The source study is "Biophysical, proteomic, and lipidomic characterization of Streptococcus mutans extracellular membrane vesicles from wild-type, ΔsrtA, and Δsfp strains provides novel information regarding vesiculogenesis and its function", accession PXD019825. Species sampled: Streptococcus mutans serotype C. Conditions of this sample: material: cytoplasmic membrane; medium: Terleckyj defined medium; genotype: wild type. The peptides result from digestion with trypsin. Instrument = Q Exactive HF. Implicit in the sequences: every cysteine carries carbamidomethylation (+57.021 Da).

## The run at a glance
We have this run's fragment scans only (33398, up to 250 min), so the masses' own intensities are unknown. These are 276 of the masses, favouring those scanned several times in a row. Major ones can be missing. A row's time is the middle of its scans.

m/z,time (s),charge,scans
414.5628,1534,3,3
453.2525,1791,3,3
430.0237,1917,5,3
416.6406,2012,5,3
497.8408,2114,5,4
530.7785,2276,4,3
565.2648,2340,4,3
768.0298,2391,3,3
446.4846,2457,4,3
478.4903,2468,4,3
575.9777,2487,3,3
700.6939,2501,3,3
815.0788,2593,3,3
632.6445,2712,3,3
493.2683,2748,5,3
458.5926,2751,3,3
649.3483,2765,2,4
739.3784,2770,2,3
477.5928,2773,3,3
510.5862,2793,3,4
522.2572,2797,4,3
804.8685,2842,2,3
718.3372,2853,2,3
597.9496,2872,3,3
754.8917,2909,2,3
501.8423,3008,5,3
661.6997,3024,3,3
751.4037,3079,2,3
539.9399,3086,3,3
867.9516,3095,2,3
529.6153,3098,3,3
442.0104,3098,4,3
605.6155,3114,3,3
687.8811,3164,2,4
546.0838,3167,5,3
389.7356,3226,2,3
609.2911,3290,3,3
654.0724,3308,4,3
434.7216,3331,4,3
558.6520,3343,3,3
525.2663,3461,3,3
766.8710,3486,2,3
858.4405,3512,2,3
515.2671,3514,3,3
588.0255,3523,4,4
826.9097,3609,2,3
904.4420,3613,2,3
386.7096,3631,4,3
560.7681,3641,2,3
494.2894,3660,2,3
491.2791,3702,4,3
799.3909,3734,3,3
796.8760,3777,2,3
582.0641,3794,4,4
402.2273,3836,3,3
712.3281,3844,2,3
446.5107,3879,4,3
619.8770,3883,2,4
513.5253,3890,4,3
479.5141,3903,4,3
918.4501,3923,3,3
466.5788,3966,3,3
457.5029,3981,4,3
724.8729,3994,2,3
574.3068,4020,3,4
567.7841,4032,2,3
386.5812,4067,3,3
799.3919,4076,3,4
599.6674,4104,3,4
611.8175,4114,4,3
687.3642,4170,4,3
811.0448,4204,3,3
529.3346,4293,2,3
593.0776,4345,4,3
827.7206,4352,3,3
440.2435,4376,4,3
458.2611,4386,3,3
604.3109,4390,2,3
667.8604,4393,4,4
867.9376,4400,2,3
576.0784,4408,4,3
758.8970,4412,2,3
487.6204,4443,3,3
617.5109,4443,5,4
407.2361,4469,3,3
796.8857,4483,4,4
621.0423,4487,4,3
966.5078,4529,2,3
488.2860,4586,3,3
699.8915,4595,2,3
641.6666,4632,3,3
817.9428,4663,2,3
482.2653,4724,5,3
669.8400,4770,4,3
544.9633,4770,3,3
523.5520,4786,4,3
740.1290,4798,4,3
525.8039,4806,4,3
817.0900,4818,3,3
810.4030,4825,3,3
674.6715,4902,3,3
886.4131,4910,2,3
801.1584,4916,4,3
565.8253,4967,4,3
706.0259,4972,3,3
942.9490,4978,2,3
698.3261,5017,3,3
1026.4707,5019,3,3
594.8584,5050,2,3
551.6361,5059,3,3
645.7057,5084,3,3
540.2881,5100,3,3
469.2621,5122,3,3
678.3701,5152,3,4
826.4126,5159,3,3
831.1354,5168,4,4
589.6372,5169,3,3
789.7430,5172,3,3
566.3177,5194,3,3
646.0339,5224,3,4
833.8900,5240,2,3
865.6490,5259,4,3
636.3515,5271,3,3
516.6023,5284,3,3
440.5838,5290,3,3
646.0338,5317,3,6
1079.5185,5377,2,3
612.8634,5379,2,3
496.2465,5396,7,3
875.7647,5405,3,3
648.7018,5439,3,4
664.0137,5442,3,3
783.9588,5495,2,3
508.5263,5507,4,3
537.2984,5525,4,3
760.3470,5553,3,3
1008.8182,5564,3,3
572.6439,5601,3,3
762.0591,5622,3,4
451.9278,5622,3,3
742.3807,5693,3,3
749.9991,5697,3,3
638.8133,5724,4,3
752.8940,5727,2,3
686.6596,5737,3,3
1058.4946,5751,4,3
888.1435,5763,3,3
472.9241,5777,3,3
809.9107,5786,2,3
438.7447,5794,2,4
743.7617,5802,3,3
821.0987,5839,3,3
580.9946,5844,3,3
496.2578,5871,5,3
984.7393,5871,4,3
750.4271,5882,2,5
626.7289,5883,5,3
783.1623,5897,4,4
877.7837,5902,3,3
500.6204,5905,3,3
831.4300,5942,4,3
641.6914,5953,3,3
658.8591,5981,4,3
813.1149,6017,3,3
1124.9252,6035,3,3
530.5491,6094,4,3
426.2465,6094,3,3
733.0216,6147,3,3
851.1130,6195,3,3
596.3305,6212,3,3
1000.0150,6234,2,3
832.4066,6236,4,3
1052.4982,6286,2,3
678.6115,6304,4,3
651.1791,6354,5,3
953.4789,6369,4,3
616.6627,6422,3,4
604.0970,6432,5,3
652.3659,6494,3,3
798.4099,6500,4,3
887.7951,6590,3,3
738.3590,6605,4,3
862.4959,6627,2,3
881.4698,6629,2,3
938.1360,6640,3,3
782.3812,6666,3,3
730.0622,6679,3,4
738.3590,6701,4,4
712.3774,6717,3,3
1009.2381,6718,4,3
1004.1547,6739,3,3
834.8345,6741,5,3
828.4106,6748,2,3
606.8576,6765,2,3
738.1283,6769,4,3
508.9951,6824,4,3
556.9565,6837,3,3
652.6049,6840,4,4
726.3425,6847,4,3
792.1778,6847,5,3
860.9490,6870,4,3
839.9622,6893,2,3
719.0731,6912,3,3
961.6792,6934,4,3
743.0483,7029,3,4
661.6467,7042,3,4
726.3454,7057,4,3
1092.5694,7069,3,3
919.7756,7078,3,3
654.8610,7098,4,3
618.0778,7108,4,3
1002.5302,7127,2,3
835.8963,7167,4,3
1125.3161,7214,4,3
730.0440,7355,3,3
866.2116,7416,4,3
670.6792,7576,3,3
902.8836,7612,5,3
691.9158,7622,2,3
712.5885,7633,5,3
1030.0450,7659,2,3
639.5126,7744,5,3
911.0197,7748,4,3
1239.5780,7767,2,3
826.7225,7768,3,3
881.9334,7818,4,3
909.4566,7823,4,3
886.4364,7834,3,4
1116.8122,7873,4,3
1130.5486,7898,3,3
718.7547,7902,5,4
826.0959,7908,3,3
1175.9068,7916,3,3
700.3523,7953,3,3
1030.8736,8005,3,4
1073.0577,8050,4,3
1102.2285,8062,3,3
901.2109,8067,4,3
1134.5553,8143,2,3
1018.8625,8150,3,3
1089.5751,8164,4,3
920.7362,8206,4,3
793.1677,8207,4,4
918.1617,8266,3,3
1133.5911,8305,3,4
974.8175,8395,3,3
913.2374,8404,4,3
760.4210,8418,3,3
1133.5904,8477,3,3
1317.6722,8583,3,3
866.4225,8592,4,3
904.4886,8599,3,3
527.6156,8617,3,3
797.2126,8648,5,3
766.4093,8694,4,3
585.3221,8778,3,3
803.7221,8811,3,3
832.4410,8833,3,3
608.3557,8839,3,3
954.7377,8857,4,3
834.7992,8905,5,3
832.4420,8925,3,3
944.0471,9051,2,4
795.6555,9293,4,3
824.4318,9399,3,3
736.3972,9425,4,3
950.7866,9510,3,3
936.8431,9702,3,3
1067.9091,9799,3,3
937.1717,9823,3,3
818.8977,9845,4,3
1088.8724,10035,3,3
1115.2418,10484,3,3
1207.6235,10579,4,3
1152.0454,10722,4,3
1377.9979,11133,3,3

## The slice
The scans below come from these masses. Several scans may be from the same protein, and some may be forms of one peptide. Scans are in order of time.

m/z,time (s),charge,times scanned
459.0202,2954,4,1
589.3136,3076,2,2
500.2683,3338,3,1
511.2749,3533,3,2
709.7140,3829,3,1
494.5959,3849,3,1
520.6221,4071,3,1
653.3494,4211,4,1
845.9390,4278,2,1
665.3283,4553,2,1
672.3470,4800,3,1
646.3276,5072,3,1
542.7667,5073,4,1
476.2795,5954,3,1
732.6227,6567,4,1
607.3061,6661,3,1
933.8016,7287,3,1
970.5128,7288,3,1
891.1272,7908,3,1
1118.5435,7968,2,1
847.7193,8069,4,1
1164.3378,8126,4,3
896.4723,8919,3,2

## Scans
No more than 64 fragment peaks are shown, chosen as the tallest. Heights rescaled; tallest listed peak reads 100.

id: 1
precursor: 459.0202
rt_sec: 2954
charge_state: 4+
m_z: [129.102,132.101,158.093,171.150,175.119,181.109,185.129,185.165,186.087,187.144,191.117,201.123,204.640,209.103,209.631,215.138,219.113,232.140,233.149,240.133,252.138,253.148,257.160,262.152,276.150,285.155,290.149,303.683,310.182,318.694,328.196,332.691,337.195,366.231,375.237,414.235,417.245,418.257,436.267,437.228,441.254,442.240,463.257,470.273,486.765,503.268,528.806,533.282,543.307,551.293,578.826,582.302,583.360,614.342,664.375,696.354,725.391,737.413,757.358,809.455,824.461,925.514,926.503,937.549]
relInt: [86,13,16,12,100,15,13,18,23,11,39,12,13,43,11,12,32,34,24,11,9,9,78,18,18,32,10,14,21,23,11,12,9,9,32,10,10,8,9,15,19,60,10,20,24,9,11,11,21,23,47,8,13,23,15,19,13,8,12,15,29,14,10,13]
Proposed sequence: ANPQAHIPKVKIVDFR
Confidence in the match: probable
Assigned peaks: a2 = 158.093, y1 = 175.119, b2 = 186.087, y3²⁺ = 219.113, b10²⁺ = 528.806

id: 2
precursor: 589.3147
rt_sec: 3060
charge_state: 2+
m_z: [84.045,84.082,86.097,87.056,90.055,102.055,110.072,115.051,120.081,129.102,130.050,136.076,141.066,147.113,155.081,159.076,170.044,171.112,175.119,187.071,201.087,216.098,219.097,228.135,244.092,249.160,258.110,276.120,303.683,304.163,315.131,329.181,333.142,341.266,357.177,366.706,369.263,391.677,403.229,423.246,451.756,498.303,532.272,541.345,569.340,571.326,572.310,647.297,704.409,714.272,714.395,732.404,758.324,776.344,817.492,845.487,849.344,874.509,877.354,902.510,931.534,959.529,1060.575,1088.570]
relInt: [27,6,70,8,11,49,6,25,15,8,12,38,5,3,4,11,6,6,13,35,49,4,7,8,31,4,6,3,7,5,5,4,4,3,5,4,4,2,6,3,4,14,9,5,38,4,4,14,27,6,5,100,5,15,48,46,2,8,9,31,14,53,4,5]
Proposed sequence: RVIEAYLGGEA
Confidence in the match: secure
Assigned peaks: Imm-E-H2O = 84.045, Imm-L/I = 86.097, int. GG-CO = 87.056, y1 = 90.055, Imm-E = 102.055, int. GG = 115.051, Imm-Y = 136.076, int. GE-CO = 159.076, int. LG = 171.112, int. GE = 187.071, y2-H2O = 201.087, y2 = 219.097, int. LGG = 228.135, int. GGE = 244.092, y3-H2O = 258.110, y3 = 276.120, y4-H2O = 315.131, y4 = 333.142, a3 = 341.266, int. LGGE = 357.177, b6²⁺ = 366.706, b3 = 369.263, b7²⁺ = 423.246, b8²⁺ = 451.756, b4 = 498.303, a5 = 541.345, b5 = 569.340, a6 = 704.409, b6-H2O = 714.395, b6 = 732.404, a7 = 817.492, b7 = 845.487, a8 = 874.509, b8 = 902.510, a9 = 931.534, b9 = 959.529, a10 = 1060.575, b10 = 1088.570

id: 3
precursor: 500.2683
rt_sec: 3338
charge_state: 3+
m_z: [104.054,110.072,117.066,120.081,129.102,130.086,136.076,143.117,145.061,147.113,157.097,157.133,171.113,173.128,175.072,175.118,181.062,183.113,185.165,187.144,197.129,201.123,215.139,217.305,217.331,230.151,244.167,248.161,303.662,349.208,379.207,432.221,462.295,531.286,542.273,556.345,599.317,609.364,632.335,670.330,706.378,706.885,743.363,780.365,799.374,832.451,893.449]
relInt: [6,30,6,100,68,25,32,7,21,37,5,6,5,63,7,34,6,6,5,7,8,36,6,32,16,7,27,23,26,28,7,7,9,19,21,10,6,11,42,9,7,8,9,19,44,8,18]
Proposed sequence: SGLAREEFFITTK
Confidence in the match: secure
Assigned peaks: a2 = 117.066, Imm-F = 120.081, y1-H2O = 129.102, y1-NH3 = 130.086, b2 = 145.061, y1 = 147.113, a3 = 230.151, y2 = 248.161, y3 = 349.208, y4 = 462.295, y5 = 609.364, y12²⁺ = 706.378, y12²⁺ M+1 = 706.885, b7 = 743.363

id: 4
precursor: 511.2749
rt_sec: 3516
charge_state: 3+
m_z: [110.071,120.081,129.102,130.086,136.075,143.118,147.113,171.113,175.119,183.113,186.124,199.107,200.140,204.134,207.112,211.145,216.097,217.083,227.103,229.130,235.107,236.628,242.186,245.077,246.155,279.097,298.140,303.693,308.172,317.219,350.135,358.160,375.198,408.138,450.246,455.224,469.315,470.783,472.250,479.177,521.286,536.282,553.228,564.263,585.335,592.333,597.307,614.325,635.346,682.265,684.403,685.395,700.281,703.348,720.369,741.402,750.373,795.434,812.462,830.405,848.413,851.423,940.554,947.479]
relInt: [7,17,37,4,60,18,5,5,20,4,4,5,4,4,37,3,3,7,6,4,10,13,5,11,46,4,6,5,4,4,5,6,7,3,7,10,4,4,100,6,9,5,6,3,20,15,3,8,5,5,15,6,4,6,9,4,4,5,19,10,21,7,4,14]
Proposed sequence: AYDELKQVLPEAR
Confidence in the match: secure
Assigned peaks: Imm-Y = 136.075, y1 = 175.119, int. PE-CO = 199.107, a2 = 207.112, int. LP = 211.145, int. DE-CO = 217.083, int. PE = 227.103, y2-NH3 = 229.130, b2 = 235.107, y4²⁺ = 236.628, int. LK = 242.186, int. DE = 245.077, y2 = 246.155, int. YD = 279.097, int. PEA = 298.140, b3 = 350.135, int. DEL = 358.160, y3 = 375.198, int. YDE = 408.138, y4-NH3 = 455.224, int. LKQV = 469.315, y8²⁺ = 470.783, y4 = 472.250, b4 = 479.177, y5 = 585.335, y6 = 684.403, y7-NH3 = 795.434, y7 = 812.462, b7-H2O = 830.405, b7 = 848.413, y8 = 940.554, b8 = 947.479

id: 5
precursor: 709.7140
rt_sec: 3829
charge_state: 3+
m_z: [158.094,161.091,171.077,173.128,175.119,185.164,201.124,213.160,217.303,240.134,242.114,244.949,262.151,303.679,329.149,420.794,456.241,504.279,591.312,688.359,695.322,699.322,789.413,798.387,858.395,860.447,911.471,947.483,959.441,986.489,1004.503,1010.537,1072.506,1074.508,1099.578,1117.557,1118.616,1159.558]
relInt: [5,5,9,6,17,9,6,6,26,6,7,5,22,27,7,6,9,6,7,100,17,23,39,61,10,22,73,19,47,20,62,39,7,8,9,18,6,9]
Proposed sequence: AQYHQAVLVLGSATPSIESR
Confidence in the match: secure
Assigned peaks: y1-NH3 = 158.094, int. SI-CO = 173.128, y1 = 175.119, int. VL-CO = 185.164, int. SI = 201.124, int. VL = 213.160, y2 = 262.151, b8²⁺ = 456.241, y4 = 504.279, y5 = 591.312, y6 = 688.359, b6 = 699.322, y7 = 789.413, b7 = 798.387, y8 = 860.447, b8 = 911.471, y9 = 947.483, y10-H2O = 986.489, y10 = 1004.503, b9 = 1010.537, y11-H2O = 1099.578

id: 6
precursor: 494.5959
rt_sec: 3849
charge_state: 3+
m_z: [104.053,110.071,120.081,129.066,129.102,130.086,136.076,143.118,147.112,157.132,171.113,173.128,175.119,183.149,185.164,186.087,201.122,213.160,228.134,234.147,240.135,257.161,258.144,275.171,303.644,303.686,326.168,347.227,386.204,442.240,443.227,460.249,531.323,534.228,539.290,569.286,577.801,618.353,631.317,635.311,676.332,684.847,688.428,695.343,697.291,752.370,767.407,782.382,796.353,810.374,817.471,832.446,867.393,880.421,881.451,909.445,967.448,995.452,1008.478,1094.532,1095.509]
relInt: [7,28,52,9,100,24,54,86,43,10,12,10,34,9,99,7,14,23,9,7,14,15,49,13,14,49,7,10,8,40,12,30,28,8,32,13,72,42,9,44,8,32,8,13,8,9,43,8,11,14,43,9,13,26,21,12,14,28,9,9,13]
Proposed sequence: IVDFRDYIGQQK
Confidence in the match: secure
Assigned peaks: Imm-F = 120.081, y1-H2O = 129.102, y1-NH3 = 130.086, Imm-Y = 136.076, y1 = 147.112, a2 = 185.164, b2 = 213.160, y2-H2O = 257.161, y2-NH3 = 258.144, y2 = 275.171, y3-NH3 = 386.204, y4-H2O = 442.240, y4-NH3 = 443.227, y4 = 460.249, int. DFRD = 534.228, y9-NH3²⁺ = 569.286, y9²⁺ = 577.801, y10²⁺ = 635.311, y11-NH3²⁺ = 676.332, y11²⁺ = 684.847, a7 = 881.451, b7 = 909.445

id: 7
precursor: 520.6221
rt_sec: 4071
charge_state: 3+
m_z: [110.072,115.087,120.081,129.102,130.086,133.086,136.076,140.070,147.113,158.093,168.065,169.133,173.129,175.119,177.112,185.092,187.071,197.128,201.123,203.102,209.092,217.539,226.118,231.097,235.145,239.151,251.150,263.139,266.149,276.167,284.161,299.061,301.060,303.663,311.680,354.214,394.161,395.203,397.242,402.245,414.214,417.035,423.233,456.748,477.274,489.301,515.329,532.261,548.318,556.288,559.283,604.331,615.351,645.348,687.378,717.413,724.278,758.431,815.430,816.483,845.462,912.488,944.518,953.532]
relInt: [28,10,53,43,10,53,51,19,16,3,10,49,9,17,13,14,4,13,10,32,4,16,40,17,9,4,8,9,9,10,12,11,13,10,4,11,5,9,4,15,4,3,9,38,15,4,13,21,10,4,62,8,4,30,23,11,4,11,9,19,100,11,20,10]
Proposed sequence: TEVYLHVIDQTLK with an M+1 precursor
Confidence in the match: secure
Assigned peaks: Imm-H = 110.072, y1-H2O = 129.102, y1-NH3 = 130.086, Imm-Y = 136.076, y1 = 147.113, a2 = 203.102, b2 = 231.097, int. YLH = 414.214, y8²⁺ = 477.274, y4 = 489.301, y5 = 604.331, y10²⁺ = 615.351, y6 = 717.413, y7 = 816.483, y8 = 953.532

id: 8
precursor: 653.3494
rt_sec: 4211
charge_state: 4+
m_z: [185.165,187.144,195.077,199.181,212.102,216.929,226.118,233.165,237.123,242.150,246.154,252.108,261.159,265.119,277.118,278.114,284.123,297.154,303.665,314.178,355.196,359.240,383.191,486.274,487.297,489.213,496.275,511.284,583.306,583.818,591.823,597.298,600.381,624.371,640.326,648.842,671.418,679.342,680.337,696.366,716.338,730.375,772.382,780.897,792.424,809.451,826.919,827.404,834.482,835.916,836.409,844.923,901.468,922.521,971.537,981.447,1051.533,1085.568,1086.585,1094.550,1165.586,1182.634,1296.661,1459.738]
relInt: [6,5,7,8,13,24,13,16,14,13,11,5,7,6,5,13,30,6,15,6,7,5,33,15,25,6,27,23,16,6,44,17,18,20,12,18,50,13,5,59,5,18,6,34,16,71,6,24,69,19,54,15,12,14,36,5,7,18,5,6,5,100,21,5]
Proposed sequence: ANKPGEVLIQTYNPNHYAIQLAR
Confidence in the match: secure
Assigned peaks: int. NP = 212.102, b5-NH3²⁺ = 226.118, int. TY-CO = 237.123, int. IQ = 242.150, y2 = 246.154, int. NH = 252.108, int. TY = 265.119, int. YN = 278.114, int. PGE = 284.123, b3-NH3 = 297.154, b3 = 314.178, y3 = 359.240, int. PGEV = 383.191, y8²⁺ = 486.274, y4 = 487.297, int. PGEVL = 496.275, y10-NH3²⁺ = 583.306, y10²⁺ = 591.823, b6 = 597.298, y5 = 600.381, y11-NH3²⁺ = 640.326, y11²⁺ = 648.842, y6 = 671.418, b7-NH3 = 679.342, b7 = 696.366, y12²⁺ = 730.375, y13-NH3²⁺ = 772.382, y13²⁺ = 780.897, b8-NH3 = 792.424, b8 = 809.451, y7 = 834.482, y14-H2O²⁺ = 835.916, y14-NH3²⁺ = 836.409, y14²⁺ = 844.923, y15²⁺ = 901.468, y8 = 971.537, y10 = 1182.634, y12 = 1459.738

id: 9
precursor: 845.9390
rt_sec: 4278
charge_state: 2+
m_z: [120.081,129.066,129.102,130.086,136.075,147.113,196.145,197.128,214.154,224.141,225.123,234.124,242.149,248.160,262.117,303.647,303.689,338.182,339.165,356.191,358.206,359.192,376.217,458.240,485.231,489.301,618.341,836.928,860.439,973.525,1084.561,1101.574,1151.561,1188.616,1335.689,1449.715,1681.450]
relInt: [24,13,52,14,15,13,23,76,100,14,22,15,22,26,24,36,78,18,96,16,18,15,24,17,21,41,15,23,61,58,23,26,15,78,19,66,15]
Proposed sequence: QINFSQLNQEIQTK
Confidence in the match: secure
Assigned peaks: Imm-F = 120.081, y1-H2O = 129.102, y1-NH3 = 130.086, y1 = 147.113, a2 = 214.154, b2-H2O = 224.141, b2-NH3 = 225.123, int. NF-CO = 234.124, b2 = 242.149, y2 = 248.160, int. NF = 262.117, b3-H2O = 338.182, b3-NH3 = 339.165, b3 = 356.191, y3-H2O = 358.206, y3-NH3 = 359.192, y3 = 376.217, int. LNQE = 485.231, y4 = 489.301, y5 = 618.341, precursor-H2O²⁺ = 836.928, y7 = 860.439, y8 = 973.525, y9-NH3 = 1084.561, y9 = 1101.574, y10 = 1188.616, y11 = 1335.689, y12 = 1449.715

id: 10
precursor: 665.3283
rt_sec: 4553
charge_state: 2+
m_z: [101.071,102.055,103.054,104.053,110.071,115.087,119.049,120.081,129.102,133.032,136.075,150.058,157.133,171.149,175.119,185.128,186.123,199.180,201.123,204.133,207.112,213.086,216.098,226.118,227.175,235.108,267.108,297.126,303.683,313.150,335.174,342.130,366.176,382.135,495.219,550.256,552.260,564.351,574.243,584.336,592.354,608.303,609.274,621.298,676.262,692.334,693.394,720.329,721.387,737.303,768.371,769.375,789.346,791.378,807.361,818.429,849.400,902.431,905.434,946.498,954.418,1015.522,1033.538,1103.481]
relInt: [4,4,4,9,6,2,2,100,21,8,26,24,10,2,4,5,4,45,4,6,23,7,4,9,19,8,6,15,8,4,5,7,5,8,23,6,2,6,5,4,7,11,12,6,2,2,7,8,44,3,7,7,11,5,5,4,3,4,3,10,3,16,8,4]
Proposed sequence: LIIDHEPQSFM
Confidence in the match: secure
Assigned peaks: Imm-Q = 101.071, Imm-E = 102.055, Imm-M = 104.053, Imm-H = 110.071, Imm-F = 120.081, y1 = 150.058, a2 = 199.180, int. SF-CO = 207.112, int. QS = 216.098, int. PQ = 226.118, b2 = 227.175, int. SF = 235.108, int. HE = 267.108, y2 = 297.126, int. PQS = 313.150, int. IDH = 366.176, int. DHE = 382.135, int. IDHE = 495.219, y5 = 609.274, a6 = 693.394, b6 = 721.387, b8 = 946.498, b9-H2O = 1015.522, b9 = 1033.538, y9 = 1103.481

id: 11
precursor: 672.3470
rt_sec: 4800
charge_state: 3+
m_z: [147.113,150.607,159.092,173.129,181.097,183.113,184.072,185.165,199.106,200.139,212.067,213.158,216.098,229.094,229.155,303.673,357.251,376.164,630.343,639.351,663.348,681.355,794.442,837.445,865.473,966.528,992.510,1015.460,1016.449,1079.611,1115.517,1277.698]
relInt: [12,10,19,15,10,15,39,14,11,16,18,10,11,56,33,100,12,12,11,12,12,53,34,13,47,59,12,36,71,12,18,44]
Proposed sequence: NNFFTNPTLTAIGEKYGK
Confidence in the match: secure
Assigned peaks: y1 = 147.113, int. PT-H2O = 181.097, int. PT = 199.106, b2-NH3 = 212.067, int. TN = 216.098, b2 = 229.094, b3 = 376.164, y12²⁺ = 639.351, y6-H2O = 663.348, y6 = 681.355, y7 = 794.442, y8 = 865.473, y9 = 966.528, y10 = 1079.611, y12 = 1277.698

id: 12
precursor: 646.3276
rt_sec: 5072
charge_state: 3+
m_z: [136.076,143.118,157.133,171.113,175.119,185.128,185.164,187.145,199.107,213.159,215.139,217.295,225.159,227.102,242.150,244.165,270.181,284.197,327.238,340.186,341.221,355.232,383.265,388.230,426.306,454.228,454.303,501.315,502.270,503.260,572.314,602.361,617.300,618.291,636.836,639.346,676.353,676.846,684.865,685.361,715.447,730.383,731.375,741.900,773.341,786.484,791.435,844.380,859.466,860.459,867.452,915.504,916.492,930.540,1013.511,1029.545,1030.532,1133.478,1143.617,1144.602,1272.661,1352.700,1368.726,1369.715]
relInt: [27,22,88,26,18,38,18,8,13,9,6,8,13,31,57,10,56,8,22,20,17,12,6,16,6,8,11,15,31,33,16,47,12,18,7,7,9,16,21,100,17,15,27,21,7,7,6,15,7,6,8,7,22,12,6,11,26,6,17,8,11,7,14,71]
Proposed sequence: KDEVWDAYGSAITIVNR
Confidence in the match: secure
Assigned peaks: Imm-Y = 136.076, y1 = 175.119, b2-NH3 = 227.102, y3 = 388.230, b4-H2O = 454.228, y4 = 501.315, y5 = 602.361, y6 = 715.447, b6 = 773.341, y7 = 786.484, b7 = 844.380, y9 = 930.540, b10-H2O = 1133.478
Probable second peptide in the scan: AIGLVIPELNGKLDGAAQR (3+), giving b2 = 185.128, b3 = 242.150, b4 = 355.232, b5 = 454.303, y5 = 502.270, y6 = 617.300, y7 = 730.383, y9 = 915.504, y10 = 1029.545, y13 = 1368.726

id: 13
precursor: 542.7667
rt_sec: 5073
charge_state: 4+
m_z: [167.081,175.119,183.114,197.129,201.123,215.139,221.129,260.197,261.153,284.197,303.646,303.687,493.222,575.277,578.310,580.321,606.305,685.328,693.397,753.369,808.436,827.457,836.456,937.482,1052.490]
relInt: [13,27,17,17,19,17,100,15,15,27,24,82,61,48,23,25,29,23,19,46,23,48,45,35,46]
Proposed sequence: EIMHLFFTPDEDLYNKR
Confidence in the match: probable
Assigned peaks: y1 = 175.119, a2 = 215.139, b4-H2O = 493.222, y9²⁺ = 575.277, y4 = 580.321, b5-H2O = 606.305, y5 = 693.397, b6-H2O = 753.369, y6 = 808.436, y7 = 937.482, y8 = 1052.490

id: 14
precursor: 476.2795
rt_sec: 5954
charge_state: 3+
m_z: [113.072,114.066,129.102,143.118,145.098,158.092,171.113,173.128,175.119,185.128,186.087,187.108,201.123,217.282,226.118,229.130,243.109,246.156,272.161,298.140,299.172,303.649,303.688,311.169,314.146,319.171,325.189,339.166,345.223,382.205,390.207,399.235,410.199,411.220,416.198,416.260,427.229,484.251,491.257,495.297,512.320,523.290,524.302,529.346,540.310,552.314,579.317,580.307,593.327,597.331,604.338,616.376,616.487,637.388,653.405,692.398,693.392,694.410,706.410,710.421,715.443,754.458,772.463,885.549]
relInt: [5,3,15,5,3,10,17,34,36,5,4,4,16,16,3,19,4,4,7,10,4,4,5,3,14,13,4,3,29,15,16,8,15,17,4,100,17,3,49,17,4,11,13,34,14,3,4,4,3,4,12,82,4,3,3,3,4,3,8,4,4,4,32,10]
Proposed sequence: IPEALLSVITAGSR
Confidence in the match: secure
Assigned peaks: y1-NH3 = 158.092, y1 = 175.119, int. PEA = 298.140, y3 = 319.171, y4 = 390.207, b4 = 411.220, y5 = 491.257, b5 = 524.302, y6 = 604.338, b6 = 637.388, b7-H2O = 706.410
Probable second peptide in the scan: LGANAILGVSIAVAR (3+), giving b2 = 171.113, y2 = 246.156, y3 = 345.223, y4 = 416.260, b5 = 427.229, y5 = 529.346, b6 = 540.310, y6 = 616.376, y7 = 715.443, y8 = 772.463, y9 = 885.549

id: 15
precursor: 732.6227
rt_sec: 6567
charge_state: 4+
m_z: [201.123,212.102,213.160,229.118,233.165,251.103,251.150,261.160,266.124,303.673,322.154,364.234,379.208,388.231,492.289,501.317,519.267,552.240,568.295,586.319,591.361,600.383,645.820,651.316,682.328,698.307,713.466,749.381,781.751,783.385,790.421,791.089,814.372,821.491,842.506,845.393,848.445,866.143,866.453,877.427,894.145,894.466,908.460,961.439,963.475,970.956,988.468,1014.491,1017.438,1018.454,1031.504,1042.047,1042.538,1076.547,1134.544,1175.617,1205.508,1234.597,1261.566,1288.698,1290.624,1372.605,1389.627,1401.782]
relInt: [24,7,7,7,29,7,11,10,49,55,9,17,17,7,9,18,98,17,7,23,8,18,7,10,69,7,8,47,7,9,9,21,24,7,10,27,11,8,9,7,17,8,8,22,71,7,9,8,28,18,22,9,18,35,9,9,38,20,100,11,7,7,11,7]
Proposed sequence: KLQTDYVDLVLIHQPFGDYYGTWR
Confidence in the match: secure
Assigned peaks: int. DL-CO = 201.123, int. LV = 213.160, int. DL = 229.118, int. IH = 251.150, int. HQ = 266.124, int. LIH = 364.234, int. IHQ = 379.208, int. LIHQ = 492.289, y4 = 519.267, b5 = 586.319, y5 = 682.328, b6 = 749.381, y6 = 845.393, b7 = 848.445, b8 = 963.475, y8 = 1017.438, y17-H2O²⁺ = 1031.504, b18²⁺ = 1042.047, b9 = 1076.547, b10 = 1175.617, y10 = 1261.566, b11 = 1288.698, y11-NH3 = 1372.605, y11 = 1389.627, b12 = 1401.782
Probable second peptide in the scan: QTAGLPNVSANDWELVLVNR (3+), giving y3 = 388.231, y5 = 600.383, y6 = 713.466, y7 = 842.506

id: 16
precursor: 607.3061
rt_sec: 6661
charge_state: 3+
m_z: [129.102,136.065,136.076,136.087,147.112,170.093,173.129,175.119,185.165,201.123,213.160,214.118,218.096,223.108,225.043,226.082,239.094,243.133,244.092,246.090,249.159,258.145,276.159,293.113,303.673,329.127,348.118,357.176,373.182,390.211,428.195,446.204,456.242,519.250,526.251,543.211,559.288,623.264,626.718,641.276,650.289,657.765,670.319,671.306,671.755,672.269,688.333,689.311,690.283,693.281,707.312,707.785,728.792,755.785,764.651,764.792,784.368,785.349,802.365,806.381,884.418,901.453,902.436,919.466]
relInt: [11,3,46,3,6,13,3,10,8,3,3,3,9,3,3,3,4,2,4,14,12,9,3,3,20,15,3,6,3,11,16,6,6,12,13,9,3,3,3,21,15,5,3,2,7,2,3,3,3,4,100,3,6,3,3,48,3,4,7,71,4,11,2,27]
Proposed sequence: NMTVIENVLVGMENTR
Confidence in the match: secure
Assigned peaks: int. TV-CO = 173.129, y1 = 175.119, int. VI-CO = 185.165, int. TV = 201.123, int. VI = 213.160, int. NV = 214.118, a2 = 218.096, int. EN-H2O = 226.082, int. IE = 243.133, int. EN = 244.092, b2 = 246.090, b3-H2O = 329.127, int. IEN = 357.176, y3-NH3 = 373.182, y3 = 390.211, b4-H2O = 428.195, b4 = 446.204, int. VIEN = 456.242, y4 = 519.250, b5 = 559.288, y5 = 650.289, b6-H2O = 670.319, b6-NH3 = 671.306, b6 = 688.333, y6-H2O = 689.311, y6-NH3 = 690.283, y6 = 707.312, b7-H2O = 784.368, b7-NH3 = 785.349, b7 = 802.365, y7 = 806.381, b8-NH3 = 884.418, b8 = 901.453, y8-NH3 = 902.436, y8 = 919.466

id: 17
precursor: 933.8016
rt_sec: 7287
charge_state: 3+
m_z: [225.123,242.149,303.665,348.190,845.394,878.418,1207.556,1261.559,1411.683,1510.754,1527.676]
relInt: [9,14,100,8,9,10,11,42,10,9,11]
Proposed sequence: LQTDYVDLVLIHQPFGDYYGTWR
Confidence in the match: uncertain
Assigned peaks: b2-NH3 = 225.123, b2 = 242.149, y6 = 845.394, y10 = 1261.559

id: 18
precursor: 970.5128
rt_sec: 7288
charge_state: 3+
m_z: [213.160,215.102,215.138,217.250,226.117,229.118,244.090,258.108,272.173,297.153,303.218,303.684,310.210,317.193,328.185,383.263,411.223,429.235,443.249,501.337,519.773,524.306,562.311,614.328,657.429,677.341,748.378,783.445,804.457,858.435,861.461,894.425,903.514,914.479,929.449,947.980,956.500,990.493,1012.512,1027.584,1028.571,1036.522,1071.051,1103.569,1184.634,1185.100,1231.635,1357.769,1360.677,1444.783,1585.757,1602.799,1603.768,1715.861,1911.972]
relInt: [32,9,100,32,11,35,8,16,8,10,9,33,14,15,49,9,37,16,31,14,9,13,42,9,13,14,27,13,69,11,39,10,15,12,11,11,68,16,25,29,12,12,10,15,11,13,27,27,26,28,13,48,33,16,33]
Proposed sequence: TIIDVLDVEPVLNQEQLELADQMRK
Confidence in the match: secure
Assigned peaks: int. VL = 213.160, int. DV = 215.102, b2 = 215.138, int. ID = 229.118, int. DQ = 244.090, int. QE = 258.108, y2 = 303.218, b3-H2O = 310.210, int. IDV = 328.185, b4 = 443.249, b5-H2O = 524.306, y4 = 562.311, y5 = 677.341, y6 = 748.378, y14²⁺ = 858.435, y7 = 861.461, y16-NH3²⁺ = 947.980, y16²⁺ = 956.500, y8 = 990.493, y17-NH3²⁺ = 1012.512, y9 = 1103.569, y20²⁺ = 1184.634, y10 = 1231.635, y11 = 1360.677, y13-NH3 = 1585.757, y13 = 1602.799, y14 = 1715.861, y16 = 1911.972

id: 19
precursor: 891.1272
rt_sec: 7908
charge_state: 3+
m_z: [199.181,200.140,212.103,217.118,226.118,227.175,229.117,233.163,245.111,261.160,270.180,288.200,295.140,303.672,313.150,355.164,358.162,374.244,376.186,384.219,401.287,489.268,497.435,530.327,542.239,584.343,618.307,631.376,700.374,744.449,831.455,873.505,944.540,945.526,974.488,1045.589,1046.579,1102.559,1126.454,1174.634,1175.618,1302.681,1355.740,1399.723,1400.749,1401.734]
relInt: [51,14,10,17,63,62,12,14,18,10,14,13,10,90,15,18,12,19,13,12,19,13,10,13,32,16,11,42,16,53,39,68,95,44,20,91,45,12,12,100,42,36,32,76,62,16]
Proposed sequence: ILFLDEPAAGMNPQETAELTELIR
Confidence in the match: secure
Assigned peaks: a2 = 199.181, int. NP = 212.103, int. PQ = 226.118, b2 = 227.175, int. LD = 229.117, int. LF-CO = 233.163, int. LF = 261.160, y2 = 288.200, int. LDE = 358.162, b3 = 374.244, int. FLD = 376.186, y3 = 401.287, int. LFLD = 489.268, y4 = 530.327, int. PAAGMN = 542.239, b5-H2O = 584.343, y5 = 631.376, y12²⁺ = 700.374, y6 = 744.449, y7 = 873.505, y8 = 944.540, y9 = 1045.589, y10 = 1174.634, y11 = 1302.681, y12 = 1399.723

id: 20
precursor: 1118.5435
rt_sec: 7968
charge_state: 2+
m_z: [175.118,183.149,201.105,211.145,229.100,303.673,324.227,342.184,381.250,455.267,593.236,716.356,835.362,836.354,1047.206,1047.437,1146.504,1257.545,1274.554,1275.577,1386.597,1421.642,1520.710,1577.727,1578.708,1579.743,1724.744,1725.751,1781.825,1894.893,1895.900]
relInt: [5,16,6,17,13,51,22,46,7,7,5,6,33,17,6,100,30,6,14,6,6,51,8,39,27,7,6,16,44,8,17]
Proposed sequence: MPILGFGVFQVPDLEECER
Confidence in the match: secure
Assigned peaks: y1 = 175.118, int. PI-CO = 183.149, a2 = 201.105, int. PI = 211.145, b2 = 229.100, int. PIL = 324.227, b3 = 342.184, int. PILG = 381.250, b4 = 455.267, y4 = 593.236, y6 = 835.362, y8 = 1047.437, y9 = 1146.504, y10-NH3 = 1257.545, y10 = 1274.554, y11 = 1421.642, y12 = 1520.710, y13 = 1577.727, y15 = 1781.825, y16 = 1894.893, y16 M+1 = 1895.900

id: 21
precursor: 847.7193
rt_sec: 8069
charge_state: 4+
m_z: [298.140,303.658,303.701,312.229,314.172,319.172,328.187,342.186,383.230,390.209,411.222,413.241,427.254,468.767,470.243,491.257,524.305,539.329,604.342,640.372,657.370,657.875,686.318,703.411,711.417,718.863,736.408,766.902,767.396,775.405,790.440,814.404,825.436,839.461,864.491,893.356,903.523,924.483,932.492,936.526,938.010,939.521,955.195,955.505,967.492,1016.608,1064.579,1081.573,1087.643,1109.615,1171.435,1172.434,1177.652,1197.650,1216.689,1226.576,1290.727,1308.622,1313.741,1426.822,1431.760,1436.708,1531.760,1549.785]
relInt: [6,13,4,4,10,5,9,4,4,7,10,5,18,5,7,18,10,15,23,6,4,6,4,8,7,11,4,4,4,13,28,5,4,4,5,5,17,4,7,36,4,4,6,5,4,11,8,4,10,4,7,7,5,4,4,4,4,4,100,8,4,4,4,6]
Against scan 14, this peptide measures about 1961.03 Da heavier. Recurring here: that scan's y3, y4, y5 and y6.
Proposed sequence: VIVDVPLMQTDKPFSYKIPEALLSVITAGSR
Confidence in the match: secure
Assigned peaks: int. PEA = 298.140, b3 = 312.229, int. VDV = 314.172, y3 = 319.172, int. IVD = 328.187, int. PLM = 342.186, y4 = 390.209, int. VDVP = 411.222, b4 = 427.254, int. PLMQ = 470.243, y5 = 491.257, int. PEALL = 524.305, y6 = 604.342, y13²⁺ = 657.370, y13²⁺ M+1 = 657.875, int. PLMQTD = 686.318, y7 = 703.411, y8 = 790.440, y9 = 903.523, y10 = 1016.608, y11 = 1087.643, y12 = 1216.689, y13 = 1313.741, y14 = 1426.822, y26²⁺ = 1431.760

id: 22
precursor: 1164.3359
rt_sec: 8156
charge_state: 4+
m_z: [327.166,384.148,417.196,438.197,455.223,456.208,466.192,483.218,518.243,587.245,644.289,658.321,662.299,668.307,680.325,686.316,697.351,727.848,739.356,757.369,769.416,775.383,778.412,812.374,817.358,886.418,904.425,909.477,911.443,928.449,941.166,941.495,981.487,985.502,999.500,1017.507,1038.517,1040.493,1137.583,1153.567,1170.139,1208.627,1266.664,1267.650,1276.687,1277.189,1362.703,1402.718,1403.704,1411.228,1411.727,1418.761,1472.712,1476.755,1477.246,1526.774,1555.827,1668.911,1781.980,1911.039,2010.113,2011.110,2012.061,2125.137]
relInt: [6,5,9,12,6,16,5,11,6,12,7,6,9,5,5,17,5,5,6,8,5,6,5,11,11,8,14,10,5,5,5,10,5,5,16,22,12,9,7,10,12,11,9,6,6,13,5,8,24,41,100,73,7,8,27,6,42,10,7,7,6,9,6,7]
Proposed sequence: no reliable match

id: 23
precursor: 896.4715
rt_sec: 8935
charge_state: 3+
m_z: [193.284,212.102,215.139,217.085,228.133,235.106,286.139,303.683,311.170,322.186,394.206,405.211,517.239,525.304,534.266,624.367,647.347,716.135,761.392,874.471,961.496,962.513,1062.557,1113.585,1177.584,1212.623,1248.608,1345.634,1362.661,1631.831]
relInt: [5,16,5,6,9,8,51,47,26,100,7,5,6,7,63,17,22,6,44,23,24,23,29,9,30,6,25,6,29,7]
Proposed sequence: GLDFPNVTLVGVLNADTSLNLPDFR
Confidence in the match: secure
Assigned peaks: int. PN = 212.102, int. TL = 215.139, int. LN = 228.133, b3 = 286.139, int. PNV = 311.170, y2 = 322.186, y4-NH3 = 517.239, int. PNVTL = 525.304, y4 = 534.266, int. PNVTLV = 624.367, y5 = 647.347, y6 = 761.392, y7 = 874.471, y8 = 961.496, y9 = 1062.557, b11 = 1113.585, y10 = 1177.584, y11 = 1248.608, y12-NH3 = 1345.634, y12 = 1362.661, y15 = 1631.831

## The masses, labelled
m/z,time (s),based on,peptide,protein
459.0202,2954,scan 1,ANPQAHIPKVKIVDFR,priA
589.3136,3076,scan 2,RVIEAYLGGEA,ABC transporter ATP-binding protein (A0AAX1K376)
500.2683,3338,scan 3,SGLAREEFFITTK,Aldo/keto reductase (A0AAX1K4W7)
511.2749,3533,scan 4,AYDELKQVLPEAR,priA
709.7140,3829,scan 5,AQYHQAVLVLGSATPSIESR,priA
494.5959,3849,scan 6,IVDFRDYIGQQK,priA
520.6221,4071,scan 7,TEVYLHVIDQTLK with an M+1 precursor,priA
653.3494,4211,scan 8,ANKPGEVLIQTYNPNHYAIQLAR,priA
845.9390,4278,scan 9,QINFSQLNQEIQTK,priA
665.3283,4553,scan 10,LIIDHEPQSFM,priA
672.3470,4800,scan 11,NNFFTNPTLTAIGEKYGK,a variant or close relative of Aldo/keto reductase (A0AAX1K4W7)
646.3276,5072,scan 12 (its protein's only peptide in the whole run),KDEVWDAYGSAITIVNR,Acyl-CoA thioesterase/BAAT N-terminal domain-containing protein (A0AAX1K623) (rests on one peptide)
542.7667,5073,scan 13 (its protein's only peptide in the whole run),EIMHLFFTPDEDLYNKR,Oleate hydratase (A0AAX1K1C9) (rests on one peptide)
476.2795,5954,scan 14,IPEALLSVITAGSR,priA
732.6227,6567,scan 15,KLQTDYVDLVLIHQPFGDYYGTWR,Aldo/keto reductase (A0AAX1K4W7)
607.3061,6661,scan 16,NMTVIENVLVGMENTR,ABC transporter ATP-binding protein (A0AAX1K376)
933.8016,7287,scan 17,LQTDYVDLVLIHQPFGDYYGTWR (uncertain),"Aldo/keto reductase (A0AAX1K4W7), if the peptide is right"
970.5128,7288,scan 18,TIIDVLDVEPVLNQEQLELADQMRK,priA
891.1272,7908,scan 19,ILFLDEPAAGMNPQETAELTELIR,ABC transporter ATP-binding protein (A0AAX1K376)
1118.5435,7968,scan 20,MPILGFGVFQVPDLEECER,Aldo/keto reductase (A0AAX1K4W7)
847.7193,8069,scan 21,VIVDVPLMQTDKPFSYKIPEALLSVITAGSR,priA
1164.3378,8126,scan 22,unlabelled,-
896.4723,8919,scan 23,GLDFPNVTLVGVLNADTSLNLPDFR,priA

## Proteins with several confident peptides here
- Scans 1, 4, 5, 6, 7, 8, 9, 10, 14, 18, 21 and 23: 12 peptides of Replication restart protein PriA (priA, Q8CWY3). These scans cover residues 7-37, 66-90, 136-149, 291-303, 405-424, 441-463, 558-570, 609-633, 652-674 and 784-794 of its 794 residues.
- Scans 2, 16 and 19: 3 peptides of ABC transporter ATP-binding protein (IGS65_000435, A0AAX1K376). These scans cover residues 92-107, 172-195 and 244-254 of its 254 residues.
- Scans 3, 11, 15 and 20: 4 peptides of Aldo/keto reductase (IGS65_004615, A0AAX1K4W7) or of its close relatives. Scan 17 may belong here too.